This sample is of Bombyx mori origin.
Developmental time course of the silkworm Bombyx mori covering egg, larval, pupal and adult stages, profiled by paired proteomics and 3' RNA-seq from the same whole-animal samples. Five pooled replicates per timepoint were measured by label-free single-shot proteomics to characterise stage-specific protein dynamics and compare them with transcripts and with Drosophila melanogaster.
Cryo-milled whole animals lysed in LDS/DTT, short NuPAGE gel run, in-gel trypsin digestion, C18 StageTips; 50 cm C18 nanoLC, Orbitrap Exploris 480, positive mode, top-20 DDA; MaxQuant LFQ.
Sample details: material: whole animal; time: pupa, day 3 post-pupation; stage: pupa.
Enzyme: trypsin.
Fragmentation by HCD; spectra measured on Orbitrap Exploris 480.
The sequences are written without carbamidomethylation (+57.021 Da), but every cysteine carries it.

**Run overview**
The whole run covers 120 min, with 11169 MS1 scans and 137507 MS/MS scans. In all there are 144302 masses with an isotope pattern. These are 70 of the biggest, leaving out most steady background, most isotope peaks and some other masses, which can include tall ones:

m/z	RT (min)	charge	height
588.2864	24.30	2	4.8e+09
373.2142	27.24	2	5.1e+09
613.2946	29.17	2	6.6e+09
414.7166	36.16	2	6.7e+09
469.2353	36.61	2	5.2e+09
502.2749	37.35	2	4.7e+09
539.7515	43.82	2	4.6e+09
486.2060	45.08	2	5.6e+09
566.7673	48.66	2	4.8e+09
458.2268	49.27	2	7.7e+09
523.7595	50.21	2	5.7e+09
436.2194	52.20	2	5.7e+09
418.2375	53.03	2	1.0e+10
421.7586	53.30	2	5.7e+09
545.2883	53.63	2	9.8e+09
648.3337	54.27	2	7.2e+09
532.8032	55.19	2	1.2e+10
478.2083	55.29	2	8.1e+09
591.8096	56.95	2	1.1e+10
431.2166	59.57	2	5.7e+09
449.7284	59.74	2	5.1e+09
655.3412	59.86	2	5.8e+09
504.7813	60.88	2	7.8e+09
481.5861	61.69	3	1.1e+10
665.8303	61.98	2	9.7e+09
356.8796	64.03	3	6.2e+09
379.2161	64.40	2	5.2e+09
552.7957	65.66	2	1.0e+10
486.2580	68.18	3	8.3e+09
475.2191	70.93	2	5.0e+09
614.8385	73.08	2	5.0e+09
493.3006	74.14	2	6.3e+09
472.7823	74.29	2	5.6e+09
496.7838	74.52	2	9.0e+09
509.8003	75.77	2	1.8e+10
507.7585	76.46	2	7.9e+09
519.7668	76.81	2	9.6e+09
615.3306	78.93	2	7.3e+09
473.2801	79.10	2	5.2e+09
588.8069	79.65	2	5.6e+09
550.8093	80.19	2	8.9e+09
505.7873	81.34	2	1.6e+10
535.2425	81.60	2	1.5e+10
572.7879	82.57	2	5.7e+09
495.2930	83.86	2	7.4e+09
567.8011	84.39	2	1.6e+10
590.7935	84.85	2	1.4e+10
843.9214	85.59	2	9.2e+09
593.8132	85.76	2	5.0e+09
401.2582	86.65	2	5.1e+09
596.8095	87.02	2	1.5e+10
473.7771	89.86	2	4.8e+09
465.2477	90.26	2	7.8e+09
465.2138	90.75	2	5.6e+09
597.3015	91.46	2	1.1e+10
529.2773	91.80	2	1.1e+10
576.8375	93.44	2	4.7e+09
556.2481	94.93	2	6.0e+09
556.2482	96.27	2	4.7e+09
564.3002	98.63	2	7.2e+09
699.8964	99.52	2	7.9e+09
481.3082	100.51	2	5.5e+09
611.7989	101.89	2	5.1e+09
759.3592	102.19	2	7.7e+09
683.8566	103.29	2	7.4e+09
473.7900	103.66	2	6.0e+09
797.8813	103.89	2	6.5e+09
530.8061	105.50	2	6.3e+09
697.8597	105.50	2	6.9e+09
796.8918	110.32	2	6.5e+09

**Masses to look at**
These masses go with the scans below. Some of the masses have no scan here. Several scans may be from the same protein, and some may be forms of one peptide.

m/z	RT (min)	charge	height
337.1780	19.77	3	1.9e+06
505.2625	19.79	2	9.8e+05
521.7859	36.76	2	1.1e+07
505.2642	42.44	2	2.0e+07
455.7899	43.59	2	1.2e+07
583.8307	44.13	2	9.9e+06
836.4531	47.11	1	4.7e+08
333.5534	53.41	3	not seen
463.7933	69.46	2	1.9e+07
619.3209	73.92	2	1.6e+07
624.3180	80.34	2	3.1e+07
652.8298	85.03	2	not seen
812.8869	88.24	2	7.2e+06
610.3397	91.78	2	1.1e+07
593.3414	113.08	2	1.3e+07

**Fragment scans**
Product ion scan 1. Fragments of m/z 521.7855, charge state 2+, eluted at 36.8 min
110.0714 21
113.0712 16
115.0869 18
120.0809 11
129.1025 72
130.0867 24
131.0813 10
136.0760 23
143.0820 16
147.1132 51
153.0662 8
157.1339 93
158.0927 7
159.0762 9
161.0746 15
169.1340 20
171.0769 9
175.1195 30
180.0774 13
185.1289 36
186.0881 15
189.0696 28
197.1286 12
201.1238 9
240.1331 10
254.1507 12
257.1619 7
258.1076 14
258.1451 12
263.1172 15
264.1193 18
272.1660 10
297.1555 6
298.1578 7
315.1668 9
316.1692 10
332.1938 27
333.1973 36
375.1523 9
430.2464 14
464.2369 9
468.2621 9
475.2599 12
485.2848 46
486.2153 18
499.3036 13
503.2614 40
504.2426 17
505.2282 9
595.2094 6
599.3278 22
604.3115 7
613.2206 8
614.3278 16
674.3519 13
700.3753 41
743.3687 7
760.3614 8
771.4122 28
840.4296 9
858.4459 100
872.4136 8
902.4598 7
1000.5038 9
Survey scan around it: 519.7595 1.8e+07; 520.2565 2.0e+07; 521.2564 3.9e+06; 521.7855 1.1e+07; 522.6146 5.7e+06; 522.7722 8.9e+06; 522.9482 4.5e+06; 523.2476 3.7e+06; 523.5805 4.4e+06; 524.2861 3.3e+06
Proposed sequence: ALSATNPNVR
How sure: almost certain
Close rivals: n/a
Source protein: TOG domain-containing protein (A0A8R2C6M2)
Fragment annotation: a2 (157.1339), y1-NH3 (158.0927), y1 (175.1195), b2 (185.1289), b3-H2O (254.1507), y2-NH3 (257.1619), y4-NH3 (468.2621), y4 (485.2848), y5 (599.3278), y6 (700.3753), y7 (771.4122), y8-H2O (840.4296), y8 (858.4459)

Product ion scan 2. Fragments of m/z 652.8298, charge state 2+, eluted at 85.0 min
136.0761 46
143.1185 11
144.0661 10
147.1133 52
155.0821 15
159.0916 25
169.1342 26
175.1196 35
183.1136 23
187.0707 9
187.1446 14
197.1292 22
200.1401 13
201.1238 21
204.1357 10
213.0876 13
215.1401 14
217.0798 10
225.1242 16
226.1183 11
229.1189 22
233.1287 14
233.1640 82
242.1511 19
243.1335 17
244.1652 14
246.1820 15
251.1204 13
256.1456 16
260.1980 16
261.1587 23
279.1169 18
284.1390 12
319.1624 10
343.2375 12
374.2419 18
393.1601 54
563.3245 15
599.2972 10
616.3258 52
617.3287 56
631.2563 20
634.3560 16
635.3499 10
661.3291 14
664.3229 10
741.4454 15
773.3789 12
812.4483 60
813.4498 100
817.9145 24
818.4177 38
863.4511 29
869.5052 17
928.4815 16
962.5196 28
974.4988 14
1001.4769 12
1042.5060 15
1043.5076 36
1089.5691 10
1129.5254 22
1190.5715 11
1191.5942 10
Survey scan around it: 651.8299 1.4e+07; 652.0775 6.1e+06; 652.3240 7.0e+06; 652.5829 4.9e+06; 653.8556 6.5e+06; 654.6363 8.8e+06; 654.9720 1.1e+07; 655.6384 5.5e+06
Proposed sequence: FLDDPVPVGGMR at M+2
How sure: about even
Close rivals: n/a
Source protein: TOG domain-containing protein (A0A8R2C6M2), if the peptide is right
Fragment annotation: y1 (175.1196), a2 (233.1640), b2 (261.1587), y6-NH3 (599.2972), y6 (616.3258), y6 isotope (617.3287), y8 (812.4483), y8 isotope (813.4498), y10 (1042.5060), y10 isotope (1043.5076)

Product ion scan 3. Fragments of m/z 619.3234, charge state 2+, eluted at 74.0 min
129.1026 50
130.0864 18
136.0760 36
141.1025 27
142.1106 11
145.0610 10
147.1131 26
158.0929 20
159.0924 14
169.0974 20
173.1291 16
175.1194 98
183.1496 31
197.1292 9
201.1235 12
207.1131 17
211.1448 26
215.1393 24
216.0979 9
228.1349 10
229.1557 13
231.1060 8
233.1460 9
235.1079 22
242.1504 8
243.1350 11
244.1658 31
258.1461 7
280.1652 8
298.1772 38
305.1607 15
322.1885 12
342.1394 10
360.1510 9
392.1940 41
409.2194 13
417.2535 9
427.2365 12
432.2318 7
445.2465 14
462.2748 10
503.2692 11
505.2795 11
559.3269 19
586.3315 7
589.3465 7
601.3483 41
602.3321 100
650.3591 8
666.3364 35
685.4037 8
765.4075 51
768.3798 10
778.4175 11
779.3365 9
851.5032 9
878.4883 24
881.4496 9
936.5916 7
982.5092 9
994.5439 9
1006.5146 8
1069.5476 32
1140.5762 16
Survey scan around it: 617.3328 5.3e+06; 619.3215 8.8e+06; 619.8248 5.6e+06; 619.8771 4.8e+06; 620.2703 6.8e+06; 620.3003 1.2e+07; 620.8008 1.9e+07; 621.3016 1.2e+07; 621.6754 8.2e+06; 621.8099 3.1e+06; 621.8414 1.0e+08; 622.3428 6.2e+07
Proposed sequence: SGSQIVYAWAR
How sure: almost certain
Close rivals: n/a
Source protein: peptidylglycine monooxygenase (A0A8R1WP24)
Fragment annotation: imm. Y (136.0760), b2 (145.0610), y1-NH3 (158.0929), imm. W (159.0924), y1 (175.1194), b4-H2O (342.1394), b4 (360.1510), y3 (432.2318), y4 (503.2692), y5 (666.3364), y6 (765.4075), y7 (878.4883)

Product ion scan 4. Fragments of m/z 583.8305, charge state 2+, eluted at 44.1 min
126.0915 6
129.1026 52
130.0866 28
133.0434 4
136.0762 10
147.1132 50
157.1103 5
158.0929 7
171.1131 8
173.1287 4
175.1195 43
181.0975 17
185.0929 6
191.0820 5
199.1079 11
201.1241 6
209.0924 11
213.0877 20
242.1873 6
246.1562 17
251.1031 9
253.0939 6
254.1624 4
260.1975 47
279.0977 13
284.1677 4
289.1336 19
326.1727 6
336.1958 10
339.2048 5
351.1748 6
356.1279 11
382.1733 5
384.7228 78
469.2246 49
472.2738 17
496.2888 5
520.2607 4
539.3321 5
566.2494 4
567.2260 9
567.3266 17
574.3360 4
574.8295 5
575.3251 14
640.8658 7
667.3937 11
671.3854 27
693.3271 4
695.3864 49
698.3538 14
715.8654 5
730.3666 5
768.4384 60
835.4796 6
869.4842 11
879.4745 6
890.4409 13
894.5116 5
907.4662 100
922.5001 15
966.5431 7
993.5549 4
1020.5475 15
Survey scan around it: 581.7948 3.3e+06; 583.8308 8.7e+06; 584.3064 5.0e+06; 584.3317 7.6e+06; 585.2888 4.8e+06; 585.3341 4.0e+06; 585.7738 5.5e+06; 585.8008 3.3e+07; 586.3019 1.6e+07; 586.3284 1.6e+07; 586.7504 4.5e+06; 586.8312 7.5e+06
Proposed sequence: RPELAQPDLK
How sure: almost certain
Close rivals: n/a
Source protein: TOG domain-containing protein (A0A8R2C6M2)
Fragment annotation: y1-H2O (129.1026), y1-NH3 (130.0866), y1 (147.1132), y2-H2O (242.1873), b2 (254.1624), y2 (260.1975), b5 2+ (284.1677), int(PDL) (326.1727), y4 (472.2738), b4 (496.2888), a5 (539.3321), b5 (567.3266), prec-H2O 2+ (574.8295), a6 (667.3937), b6 (695.3864), a8 (879.4745), b8-NH3 (890.4409), b8 (907.4662), b9 (1020.5475)

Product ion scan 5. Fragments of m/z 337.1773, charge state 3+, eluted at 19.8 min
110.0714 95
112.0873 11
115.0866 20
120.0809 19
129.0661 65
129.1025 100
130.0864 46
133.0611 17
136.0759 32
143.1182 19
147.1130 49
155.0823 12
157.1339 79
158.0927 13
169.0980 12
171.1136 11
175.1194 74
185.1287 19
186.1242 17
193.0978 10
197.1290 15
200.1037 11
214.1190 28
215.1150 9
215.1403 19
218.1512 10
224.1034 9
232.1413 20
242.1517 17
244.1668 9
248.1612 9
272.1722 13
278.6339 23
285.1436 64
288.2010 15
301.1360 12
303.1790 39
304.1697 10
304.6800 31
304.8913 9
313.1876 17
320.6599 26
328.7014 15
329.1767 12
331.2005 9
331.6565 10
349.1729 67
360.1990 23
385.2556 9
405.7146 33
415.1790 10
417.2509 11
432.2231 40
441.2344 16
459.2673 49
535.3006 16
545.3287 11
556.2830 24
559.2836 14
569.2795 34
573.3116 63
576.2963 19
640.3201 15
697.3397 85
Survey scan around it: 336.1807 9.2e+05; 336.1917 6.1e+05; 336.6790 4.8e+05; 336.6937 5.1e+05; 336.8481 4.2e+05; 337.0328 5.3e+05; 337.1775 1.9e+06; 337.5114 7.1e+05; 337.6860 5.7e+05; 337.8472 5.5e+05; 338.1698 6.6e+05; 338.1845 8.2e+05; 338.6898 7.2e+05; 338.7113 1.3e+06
Proposed sequence: GAALGAHEQR
How sure: almost certain
Close rivals: n/a
Source protein: TOG domain-containing protein (A0A8R2C6M2)
Fragment annotation: imm. H (110.0714), imm. R-NH3 (112.0873), b2 (129.0661), int(LG-CO) (143.1182), int(AL-CO) (157.1339), y1-NH3 (158.0927), int(LG) (171.1136), y1 (175.1194), int(AL) (185.1287), b3 (200.1037), int(ALG) (242.1517), y4 2+ (285.1436), y2 (303.1790), b4 (313.1876), y5 2+ (320.6599), y6 2+ (349.1729), y7 2+ (405.7146), y3 (432.2231), y8 2+ (441.2344), y4 (569.2795), y5 (640.3201), y6 (697.3397)

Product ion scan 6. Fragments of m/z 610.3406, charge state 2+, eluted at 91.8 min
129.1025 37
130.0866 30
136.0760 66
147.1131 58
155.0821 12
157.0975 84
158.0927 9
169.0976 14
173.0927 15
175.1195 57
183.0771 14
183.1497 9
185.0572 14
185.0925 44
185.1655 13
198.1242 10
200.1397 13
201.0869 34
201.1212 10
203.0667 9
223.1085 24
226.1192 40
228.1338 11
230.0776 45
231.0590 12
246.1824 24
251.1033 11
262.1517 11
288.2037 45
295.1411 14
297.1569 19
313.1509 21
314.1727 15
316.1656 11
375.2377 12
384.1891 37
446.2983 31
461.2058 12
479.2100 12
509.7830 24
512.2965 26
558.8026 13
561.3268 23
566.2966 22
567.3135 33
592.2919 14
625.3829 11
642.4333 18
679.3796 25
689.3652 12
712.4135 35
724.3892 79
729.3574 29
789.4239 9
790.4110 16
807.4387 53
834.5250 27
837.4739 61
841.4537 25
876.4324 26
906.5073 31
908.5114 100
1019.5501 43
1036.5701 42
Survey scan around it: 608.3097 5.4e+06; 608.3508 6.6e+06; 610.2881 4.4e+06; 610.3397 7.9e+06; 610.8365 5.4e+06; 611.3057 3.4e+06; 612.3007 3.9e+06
Proposed sequence: EALVQLYDLR
How sure: almost certain
Close rivals: n/a
Source protein: TOG domain-containing protein (A0A8R2C6M2)
Fragment annotation: imm. Y (136.0760), y1-NH3 (158.0927), a2 (173.0927), y1 (175.1195), b2-H2O (183.0771), b2 (201.0869), y2 (288.2037), b3 (314.1727), y4 (566.2966), y5 (679.3796), y6-H2O (789.4239), y6-NH3 (790.4110), y6 (807.4387), y7 (906.5073)

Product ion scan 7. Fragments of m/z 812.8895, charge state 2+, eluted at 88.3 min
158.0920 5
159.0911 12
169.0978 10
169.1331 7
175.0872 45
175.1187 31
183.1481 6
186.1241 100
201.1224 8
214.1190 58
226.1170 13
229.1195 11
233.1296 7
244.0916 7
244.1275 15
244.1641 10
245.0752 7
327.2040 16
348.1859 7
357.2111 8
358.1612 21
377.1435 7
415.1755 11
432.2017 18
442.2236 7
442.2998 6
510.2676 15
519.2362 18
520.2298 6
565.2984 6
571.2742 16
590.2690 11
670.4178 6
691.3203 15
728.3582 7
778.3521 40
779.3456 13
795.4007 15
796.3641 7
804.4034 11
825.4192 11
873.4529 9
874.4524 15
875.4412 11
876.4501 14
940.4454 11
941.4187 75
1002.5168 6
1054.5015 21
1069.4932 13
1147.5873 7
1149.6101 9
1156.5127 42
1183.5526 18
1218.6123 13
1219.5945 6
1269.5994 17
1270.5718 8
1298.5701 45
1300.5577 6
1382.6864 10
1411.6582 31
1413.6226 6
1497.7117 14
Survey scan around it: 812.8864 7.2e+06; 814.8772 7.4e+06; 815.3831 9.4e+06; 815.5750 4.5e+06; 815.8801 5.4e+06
Proposed sequence: NVIDEIYSTASPCR
How sure: almost certain
Close rivals: n/a
Source protein: peptidylglycine monooxygenase (A0A8R1WP24)
Fragment annotation: y1-NH3 (158.0920), y1 (175.1187), a2 (186.1241), int(ID-CO) (201.1224), b2 (214.1190), int(ID) (229.1195), int(DE) (245.0752), b3 (327.2040), int(IDE) (358.1612), y3-NH3 (415.1755), y3 (432.2017), b4 (442.2236), y4 (519.2362), b5 (571.2742), y5 (590.2690), y6 (691.3203), y7 (778.3521), y8 (941.4187), y9 (1054.5015), y10 (1183.5526), y11 (1298.5701), y12 (1411.6582)

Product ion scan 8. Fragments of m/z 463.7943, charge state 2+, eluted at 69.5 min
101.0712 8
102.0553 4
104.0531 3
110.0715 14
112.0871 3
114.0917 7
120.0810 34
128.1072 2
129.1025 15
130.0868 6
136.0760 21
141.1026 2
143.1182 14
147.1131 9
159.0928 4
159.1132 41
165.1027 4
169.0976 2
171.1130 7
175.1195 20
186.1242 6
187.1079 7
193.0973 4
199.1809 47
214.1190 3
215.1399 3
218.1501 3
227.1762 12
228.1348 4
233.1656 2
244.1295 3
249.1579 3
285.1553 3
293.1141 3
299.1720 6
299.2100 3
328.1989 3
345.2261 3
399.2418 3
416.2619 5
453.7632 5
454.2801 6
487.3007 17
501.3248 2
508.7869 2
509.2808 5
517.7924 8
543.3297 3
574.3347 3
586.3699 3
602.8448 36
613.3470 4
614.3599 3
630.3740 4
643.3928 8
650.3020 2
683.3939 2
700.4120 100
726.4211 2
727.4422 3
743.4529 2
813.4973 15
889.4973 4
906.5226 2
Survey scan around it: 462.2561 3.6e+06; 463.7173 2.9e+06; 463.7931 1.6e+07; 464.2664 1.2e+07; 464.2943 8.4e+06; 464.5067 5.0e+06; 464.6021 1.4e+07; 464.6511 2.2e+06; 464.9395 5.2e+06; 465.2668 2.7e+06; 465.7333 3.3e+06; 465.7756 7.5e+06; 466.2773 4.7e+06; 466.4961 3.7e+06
Proposed sequence: LLGGVAAGLR
How sure: almost certain
Close rivals: n/a
Source protein: TOG domain-containing protein (A0A8R2C6M2)
Fragment annotation: imm. R-NH3 (112.0871), int(LG-CO) (143.1182), int(LG) (171.1130), y1 (175.1195), a2 (199.1809), int(GGV) (214.1190), b2 (227.1762), int(LGG) (228.1348), int(GGVA) (285.1553), int(GVAA) (299.1720), y3-NH3 (328.1989), y3 (345.2261), y4 (416.2619), y5 (487.3007), y6 (586.3699), y7 (643.3928), y8 (700.4120), y9 (813.4973)

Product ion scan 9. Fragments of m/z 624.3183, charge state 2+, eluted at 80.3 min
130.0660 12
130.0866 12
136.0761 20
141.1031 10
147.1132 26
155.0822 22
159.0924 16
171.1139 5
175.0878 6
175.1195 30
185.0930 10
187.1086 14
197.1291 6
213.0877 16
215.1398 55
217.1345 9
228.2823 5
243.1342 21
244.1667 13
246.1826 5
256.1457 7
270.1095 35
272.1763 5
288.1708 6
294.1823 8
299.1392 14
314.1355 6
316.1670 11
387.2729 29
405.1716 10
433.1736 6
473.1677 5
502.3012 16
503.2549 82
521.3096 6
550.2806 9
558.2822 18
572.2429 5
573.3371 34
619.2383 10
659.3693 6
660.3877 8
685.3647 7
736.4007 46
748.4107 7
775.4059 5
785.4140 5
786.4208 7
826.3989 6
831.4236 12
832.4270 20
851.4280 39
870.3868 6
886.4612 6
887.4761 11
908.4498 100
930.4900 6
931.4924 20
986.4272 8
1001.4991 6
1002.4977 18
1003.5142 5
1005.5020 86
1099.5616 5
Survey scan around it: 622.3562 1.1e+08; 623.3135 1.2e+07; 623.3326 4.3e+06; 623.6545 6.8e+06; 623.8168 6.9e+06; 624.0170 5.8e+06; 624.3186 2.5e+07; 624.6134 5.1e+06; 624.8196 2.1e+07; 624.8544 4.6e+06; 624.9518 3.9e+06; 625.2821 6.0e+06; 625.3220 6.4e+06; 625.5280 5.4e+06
Proposed sequence: LEPGDYADLVR
How sure: almost certain
Close rivals: n/a
Source protein: TOG domain-containing protein (A0A8R2C6M2)
Fragment annotation: imm. Y (136.0761), int(PG) (155.0822), y1 (175.1195), a2 (215.1398), b2 (243.1342), int(PGD) (270.1095), y3 (387.2729), int(PGDY) (433.1736), y4 (502.3012), y9 2+ (503.2549), y5 (573.3371), int(PGDYAD) (619.2383), y6 (736.4007), y7 (851.4280), y8 (908.4498), y9 (1005.5020)

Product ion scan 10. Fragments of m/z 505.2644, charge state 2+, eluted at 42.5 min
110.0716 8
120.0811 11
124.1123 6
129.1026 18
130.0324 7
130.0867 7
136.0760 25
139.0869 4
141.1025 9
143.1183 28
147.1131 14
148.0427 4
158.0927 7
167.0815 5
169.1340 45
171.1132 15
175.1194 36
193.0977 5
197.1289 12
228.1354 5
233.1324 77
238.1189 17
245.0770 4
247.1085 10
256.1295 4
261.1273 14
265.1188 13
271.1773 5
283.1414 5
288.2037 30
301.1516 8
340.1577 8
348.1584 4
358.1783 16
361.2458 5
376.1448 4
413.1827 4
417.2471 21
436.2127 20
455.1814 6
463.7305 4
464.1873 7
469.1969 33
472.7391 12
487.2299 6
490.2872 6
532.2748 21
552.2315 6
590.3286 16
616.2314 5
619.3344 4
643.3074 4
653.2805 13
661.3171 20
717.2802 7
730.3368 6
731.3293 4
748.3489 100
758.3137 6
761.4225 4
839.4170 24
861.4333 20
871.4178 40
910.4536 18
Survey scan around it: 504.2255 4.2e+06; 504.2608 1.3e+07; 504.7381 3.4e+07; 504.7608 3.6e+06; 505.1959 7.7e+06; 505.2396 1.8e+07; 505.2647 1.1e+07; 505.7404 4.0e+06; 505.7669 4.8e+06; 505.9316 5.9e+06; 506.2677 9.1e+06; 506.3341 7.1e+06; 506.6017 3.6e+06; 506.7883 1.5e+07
Proposed sequence: VAGYEETIK
How sure: almost certain
Close rivals: n/a
Source protein: TOG domain-containing protein (A0A8R2C6M2)
Fragment annotation: y1-H2O (129.1026), y1-NH3 (130.0867), imm. Y (136.0760), a2 (143.1183), y1 (147.1131), b2 (171.1132), b3 (228.1354), y3 (361.2458), y4 (490.2872), y5 (619.3344), y7 (839.4170), y8 (910.4536)
Probable co-eluting peptide: M(ox)LSEDELR [z=2] - y1 (175.1194), b2 (261.1273), y2 (288.2037), b3 (348.1584), y3 (417.2471), y4 (532.2748), y5 (661.3171), y6 (748.3489), y7 (861.4333)

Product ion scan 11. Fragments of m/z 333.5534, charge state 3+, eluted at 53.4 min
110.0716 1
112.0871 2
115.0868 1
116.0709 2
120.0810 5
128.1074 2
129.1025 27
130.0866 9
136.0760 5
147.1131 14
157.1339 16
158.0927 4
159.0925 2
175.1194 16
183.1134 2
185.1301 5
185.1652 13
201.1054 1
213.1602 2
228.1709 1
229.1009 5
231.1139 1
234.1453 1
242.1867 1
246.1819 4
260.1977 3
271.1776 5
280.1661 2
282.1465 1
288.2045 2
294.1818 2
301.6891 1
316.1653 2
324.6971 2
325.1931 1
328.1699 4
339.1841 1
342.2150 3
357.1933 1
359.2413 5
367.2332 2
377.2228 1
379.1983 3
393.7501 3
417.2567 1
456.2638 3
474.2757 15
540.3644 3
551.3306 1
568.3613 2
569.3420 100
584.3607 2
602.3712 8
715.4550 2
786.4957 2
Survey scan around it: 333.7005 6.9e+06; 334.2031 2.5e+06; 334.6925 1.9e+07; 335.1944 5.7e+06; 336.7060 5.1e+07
Proposed sequence: VIAIKPMVK
How sure: almost certain
Close rivals: n/a
Source protein: TOG domain-containing protein (A0A8R2C6M2)
Fragment annotation: y1-H2O (129.1025), y1-NH3 (130.0866), y1 (147.1131), a2 (185.1652), b2 (213.1602), y2-H2O (228.1709), y2 (246.1819), y5 2+ (301.6891), int(PMV) (328.1699), y3 (377.2228), y7 2+ (393.7501), y4-H2O (456.2638), y4 (474.2757), y5 (602.3712), y6 (715.4550), y7 (786.4957)

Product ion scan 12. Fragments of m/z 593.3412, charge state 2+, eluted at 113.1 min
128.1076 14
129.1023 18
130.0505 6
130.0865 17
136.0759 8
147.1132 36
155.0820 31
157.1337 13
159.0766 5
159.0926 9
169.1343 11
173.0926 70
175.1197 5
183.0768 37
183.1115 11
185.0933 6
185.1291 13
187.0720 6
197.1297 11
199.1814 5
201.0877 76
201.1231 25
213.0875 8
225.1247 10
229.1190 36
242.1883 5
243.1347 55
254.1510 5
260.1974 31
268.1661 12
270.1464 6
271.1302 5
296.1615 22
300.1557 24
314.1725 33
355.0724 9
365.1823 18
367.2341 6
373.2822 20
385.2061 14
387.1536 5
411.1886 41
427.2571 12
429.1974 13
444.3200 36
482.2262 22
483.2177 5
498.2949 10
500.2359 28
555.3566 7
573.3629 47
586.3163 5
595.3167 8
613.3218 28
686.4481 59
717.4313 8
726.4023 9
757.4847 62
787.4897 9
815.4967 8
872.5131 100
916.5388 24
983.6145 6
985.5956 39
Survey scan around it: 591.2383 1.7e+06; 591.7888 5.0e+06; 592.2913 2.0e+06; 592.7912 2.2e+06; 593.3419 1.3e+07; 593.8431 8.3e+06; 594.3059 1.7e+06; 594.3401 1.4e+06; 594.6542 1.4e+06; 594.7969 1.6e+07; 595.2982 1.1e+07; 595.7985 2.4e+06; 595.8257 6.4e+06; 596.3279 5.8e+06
Proposed sequence: EALDALEALLK
How sure: almost certain
Close rivals: n/a
Source protein: TOG domain-containing protein (A0A8R2C6M2)
Fragment annotation: y1-H2O (129.1023), y1-NH3 (130.0865), y1 (147.1132), int(AL-CO) (157.1337), int(DA-CO) (159.0766), a2 (173.0926), b2-H2O (183.0768), int(AL) (185.1291), int(DA) (187.0720), b2 (201.0877), int(LD-CO) (201.1231), int(LE-H2O) (225.1247), int(LD) (229.1190), y2-H2O (242.1883), int(LE) (243.1347), y2 (260.1974), b3-H2O (296.1615), int(ALD) (300.1557), b3 (314.1725), y3 (373.2822), b4-H2O (411.1886), int(LEAL) (427.2571), b4 (429.1974), y4 (444.3200), b5-H2O (482.2262), b5 (500.2359), y5-H2O (555.3566), y5 (573.3629), b6-H2O (595.3167), b6 (613.3218), y6 (686.4481), y7 (757.4847), y8 (872.5131), y9 (985.5956)

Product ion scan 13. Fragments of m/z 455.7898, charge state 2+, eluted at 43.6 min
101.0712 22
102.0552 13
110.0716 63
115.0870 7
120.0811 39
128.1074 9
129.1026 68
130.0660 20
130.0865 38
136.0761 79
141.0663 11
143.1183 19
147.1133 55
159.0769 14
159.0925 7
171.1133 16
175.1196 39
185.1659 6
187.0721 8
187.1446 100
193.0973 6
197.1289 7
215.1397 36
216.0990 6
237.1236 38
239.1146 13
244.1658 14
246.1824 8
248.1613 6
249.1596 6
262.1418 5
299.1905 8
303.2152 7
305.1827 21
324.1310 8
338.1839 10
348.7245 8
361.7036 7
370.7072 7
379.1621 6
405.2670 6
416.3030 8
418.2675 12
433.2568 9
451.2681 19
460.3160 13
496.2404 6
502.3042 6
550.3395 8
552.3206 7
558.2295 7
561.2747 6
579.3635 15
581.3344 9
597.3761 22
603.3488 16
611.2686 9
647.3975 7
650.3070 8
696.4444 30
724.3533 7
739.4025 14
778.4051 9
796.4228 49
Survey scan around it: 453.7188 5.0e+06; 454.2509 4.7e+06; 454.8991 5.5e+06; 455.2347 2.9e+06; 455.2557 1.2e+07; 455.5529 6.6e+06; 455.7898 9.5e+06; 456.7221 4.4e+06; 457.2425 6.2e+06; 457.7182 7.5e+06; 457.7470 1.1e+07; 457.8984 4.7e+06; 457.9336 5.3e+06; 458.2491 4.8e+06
Proposed sequence: TLVHTLVK
How sure: almost certain
Close rivals: n/a
Source protein: TOG domain-containing protein (A0A8R2C6M2)
Fragment annotation: imm. H (110.0716), y1-H2O (129.1026), y1-NH3 (130.0865), y1 (147.1133), a2 (187.1446), b2-H2O (197.1289), b2 (215.1397), y2 (246.1824), y5 2+ (299.1905), int(VHT) (338.1839), y6 2+ (348.7245), y7 2+ (405.2670), b4-H2O (433.2568), b4 (451.2681), y4 (460.3160), b5 (552.3206), y5-H2O (579.3635), y5 (597.3761), y6 (696.4444)

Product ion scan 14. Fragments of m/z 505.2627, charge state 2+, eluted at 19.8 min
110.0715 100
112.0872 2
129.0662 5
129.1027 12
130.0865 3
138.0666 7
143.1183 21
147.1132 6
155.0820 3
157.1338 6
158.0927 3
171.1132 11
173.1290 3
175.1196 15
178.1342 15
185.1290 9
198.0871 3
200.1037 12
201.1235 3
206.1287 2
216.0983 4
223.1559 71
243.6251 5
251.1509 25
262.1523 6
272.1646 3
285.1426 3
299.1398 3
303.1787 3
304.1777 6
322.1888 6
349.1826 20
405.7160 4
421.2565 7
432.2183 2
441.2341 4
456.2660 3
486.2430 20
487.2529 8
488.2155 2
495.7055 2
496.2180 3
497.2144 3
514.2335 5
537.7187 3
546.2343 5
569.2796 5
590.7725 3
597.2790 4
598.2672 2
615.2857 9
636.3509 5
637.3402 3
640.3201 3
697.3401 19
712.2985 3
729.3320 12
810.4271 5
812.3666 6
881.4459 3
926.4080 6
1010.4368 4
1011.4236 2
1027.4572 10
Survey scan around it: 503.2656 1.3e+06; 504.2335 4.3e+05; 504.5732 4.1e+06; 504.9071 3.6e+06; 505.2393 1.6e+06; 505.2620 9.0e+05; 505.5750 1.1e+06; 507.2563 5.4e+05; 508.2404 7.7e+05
The same neutral mass as scan 5, at another charge and at about the same time. Recurring here: that scan's y1, y2, y3, y4, y5, y6, y7 2+ and y8 2+.
Proposed sequence: GAALGAHEQR
How sure: almost certain
Close rivals: n/a
Source protein: TOG domain-containing protein (A0A8R2C6M2)
Fragment annotation: imm. H (110.0715), imm. R-NH3 (112.0872), b2 (129.0662), y1-NH3 (158.0927), y1 (175.1196), b3 (200.1037), y2 (303.1787), y7 2+ (405.7160), y3 (432.2183), y8 2+ (441.2341), y4 (569.2796), y5 (640.3201), y6 (697.3401), y7 (810.4271)

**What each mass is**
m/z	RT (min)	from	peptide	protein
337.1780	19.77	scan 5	GAALGAHEQR	TOG domain-containing protein (A0A8R2C6M2)
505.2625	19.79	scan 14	GAALGAHEQR	TOG domain-containing protein (A0A8R2C6M2)
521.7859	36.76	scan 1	ALSATNPNVR	TOG domain-containing protein (A0A8R2C6M2)
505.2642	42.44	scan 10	VAGYEETIK	TOG domain-containing protein (A0A8R2C6M2)
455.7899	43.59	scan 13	TLVHTLVK	TOG domain-containing protein (A0A8R2C6M2)
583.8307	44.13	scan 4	RPELAQPDLK	TOG domain-containing protein (A0A8R2C6M2)
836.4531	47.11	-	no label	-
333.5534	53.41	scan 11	VIAIKPMVK	TOG domain-containing protein (A0A8R2C6M2)
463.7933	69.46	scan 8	LLGGVAAGLR	TOG domain-containing protein (A0A8R2C6M2)
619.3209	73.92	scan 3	SGSQIVYAWAR	peptidylglycine monooxygenase (A0A8R1WP24)
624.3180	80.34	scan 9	LEPGDYADLVR	TOG domain-containing protein (A0A8R2C6M2)
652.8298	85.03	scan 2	FLDDPVPVGGMR at M+2 (uncertain)	TOG domain-containing protein (A0A8R2C6M2), if the peptide is right
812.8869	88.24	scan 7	NVIDEIYSTASPCR	peptidylglycine monooxygenase (A0A8R1WP24)
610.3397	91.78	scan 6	EALVQLYDLR	TOG domain-containing protein (A0A8R2C6M2)
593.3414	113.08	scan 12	EALDALEALLK	TOG domain-containing protein (A0A8R2C6M2)

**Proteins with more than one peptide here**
- Scans 1, 4, 5, 6, 8, 9, 10, 11, 12, 13 and 14: 10 peptides of TOG domain-containing protein (A0A8R2C6M2). These scans cover residues 30-38, 164-172, 304-314, 319-329, 350-359, 746-755, 1489-1498, 1576-1585, 1767-1774 and 1862-1871 of its 2018 residues. Scan 2 may belong here too.
- Scans 3 and 7: 2 peptides of peptidylglycine monooxygenase (A0A8R1WP24). These scans cover residues 93-117 of its 336 residues.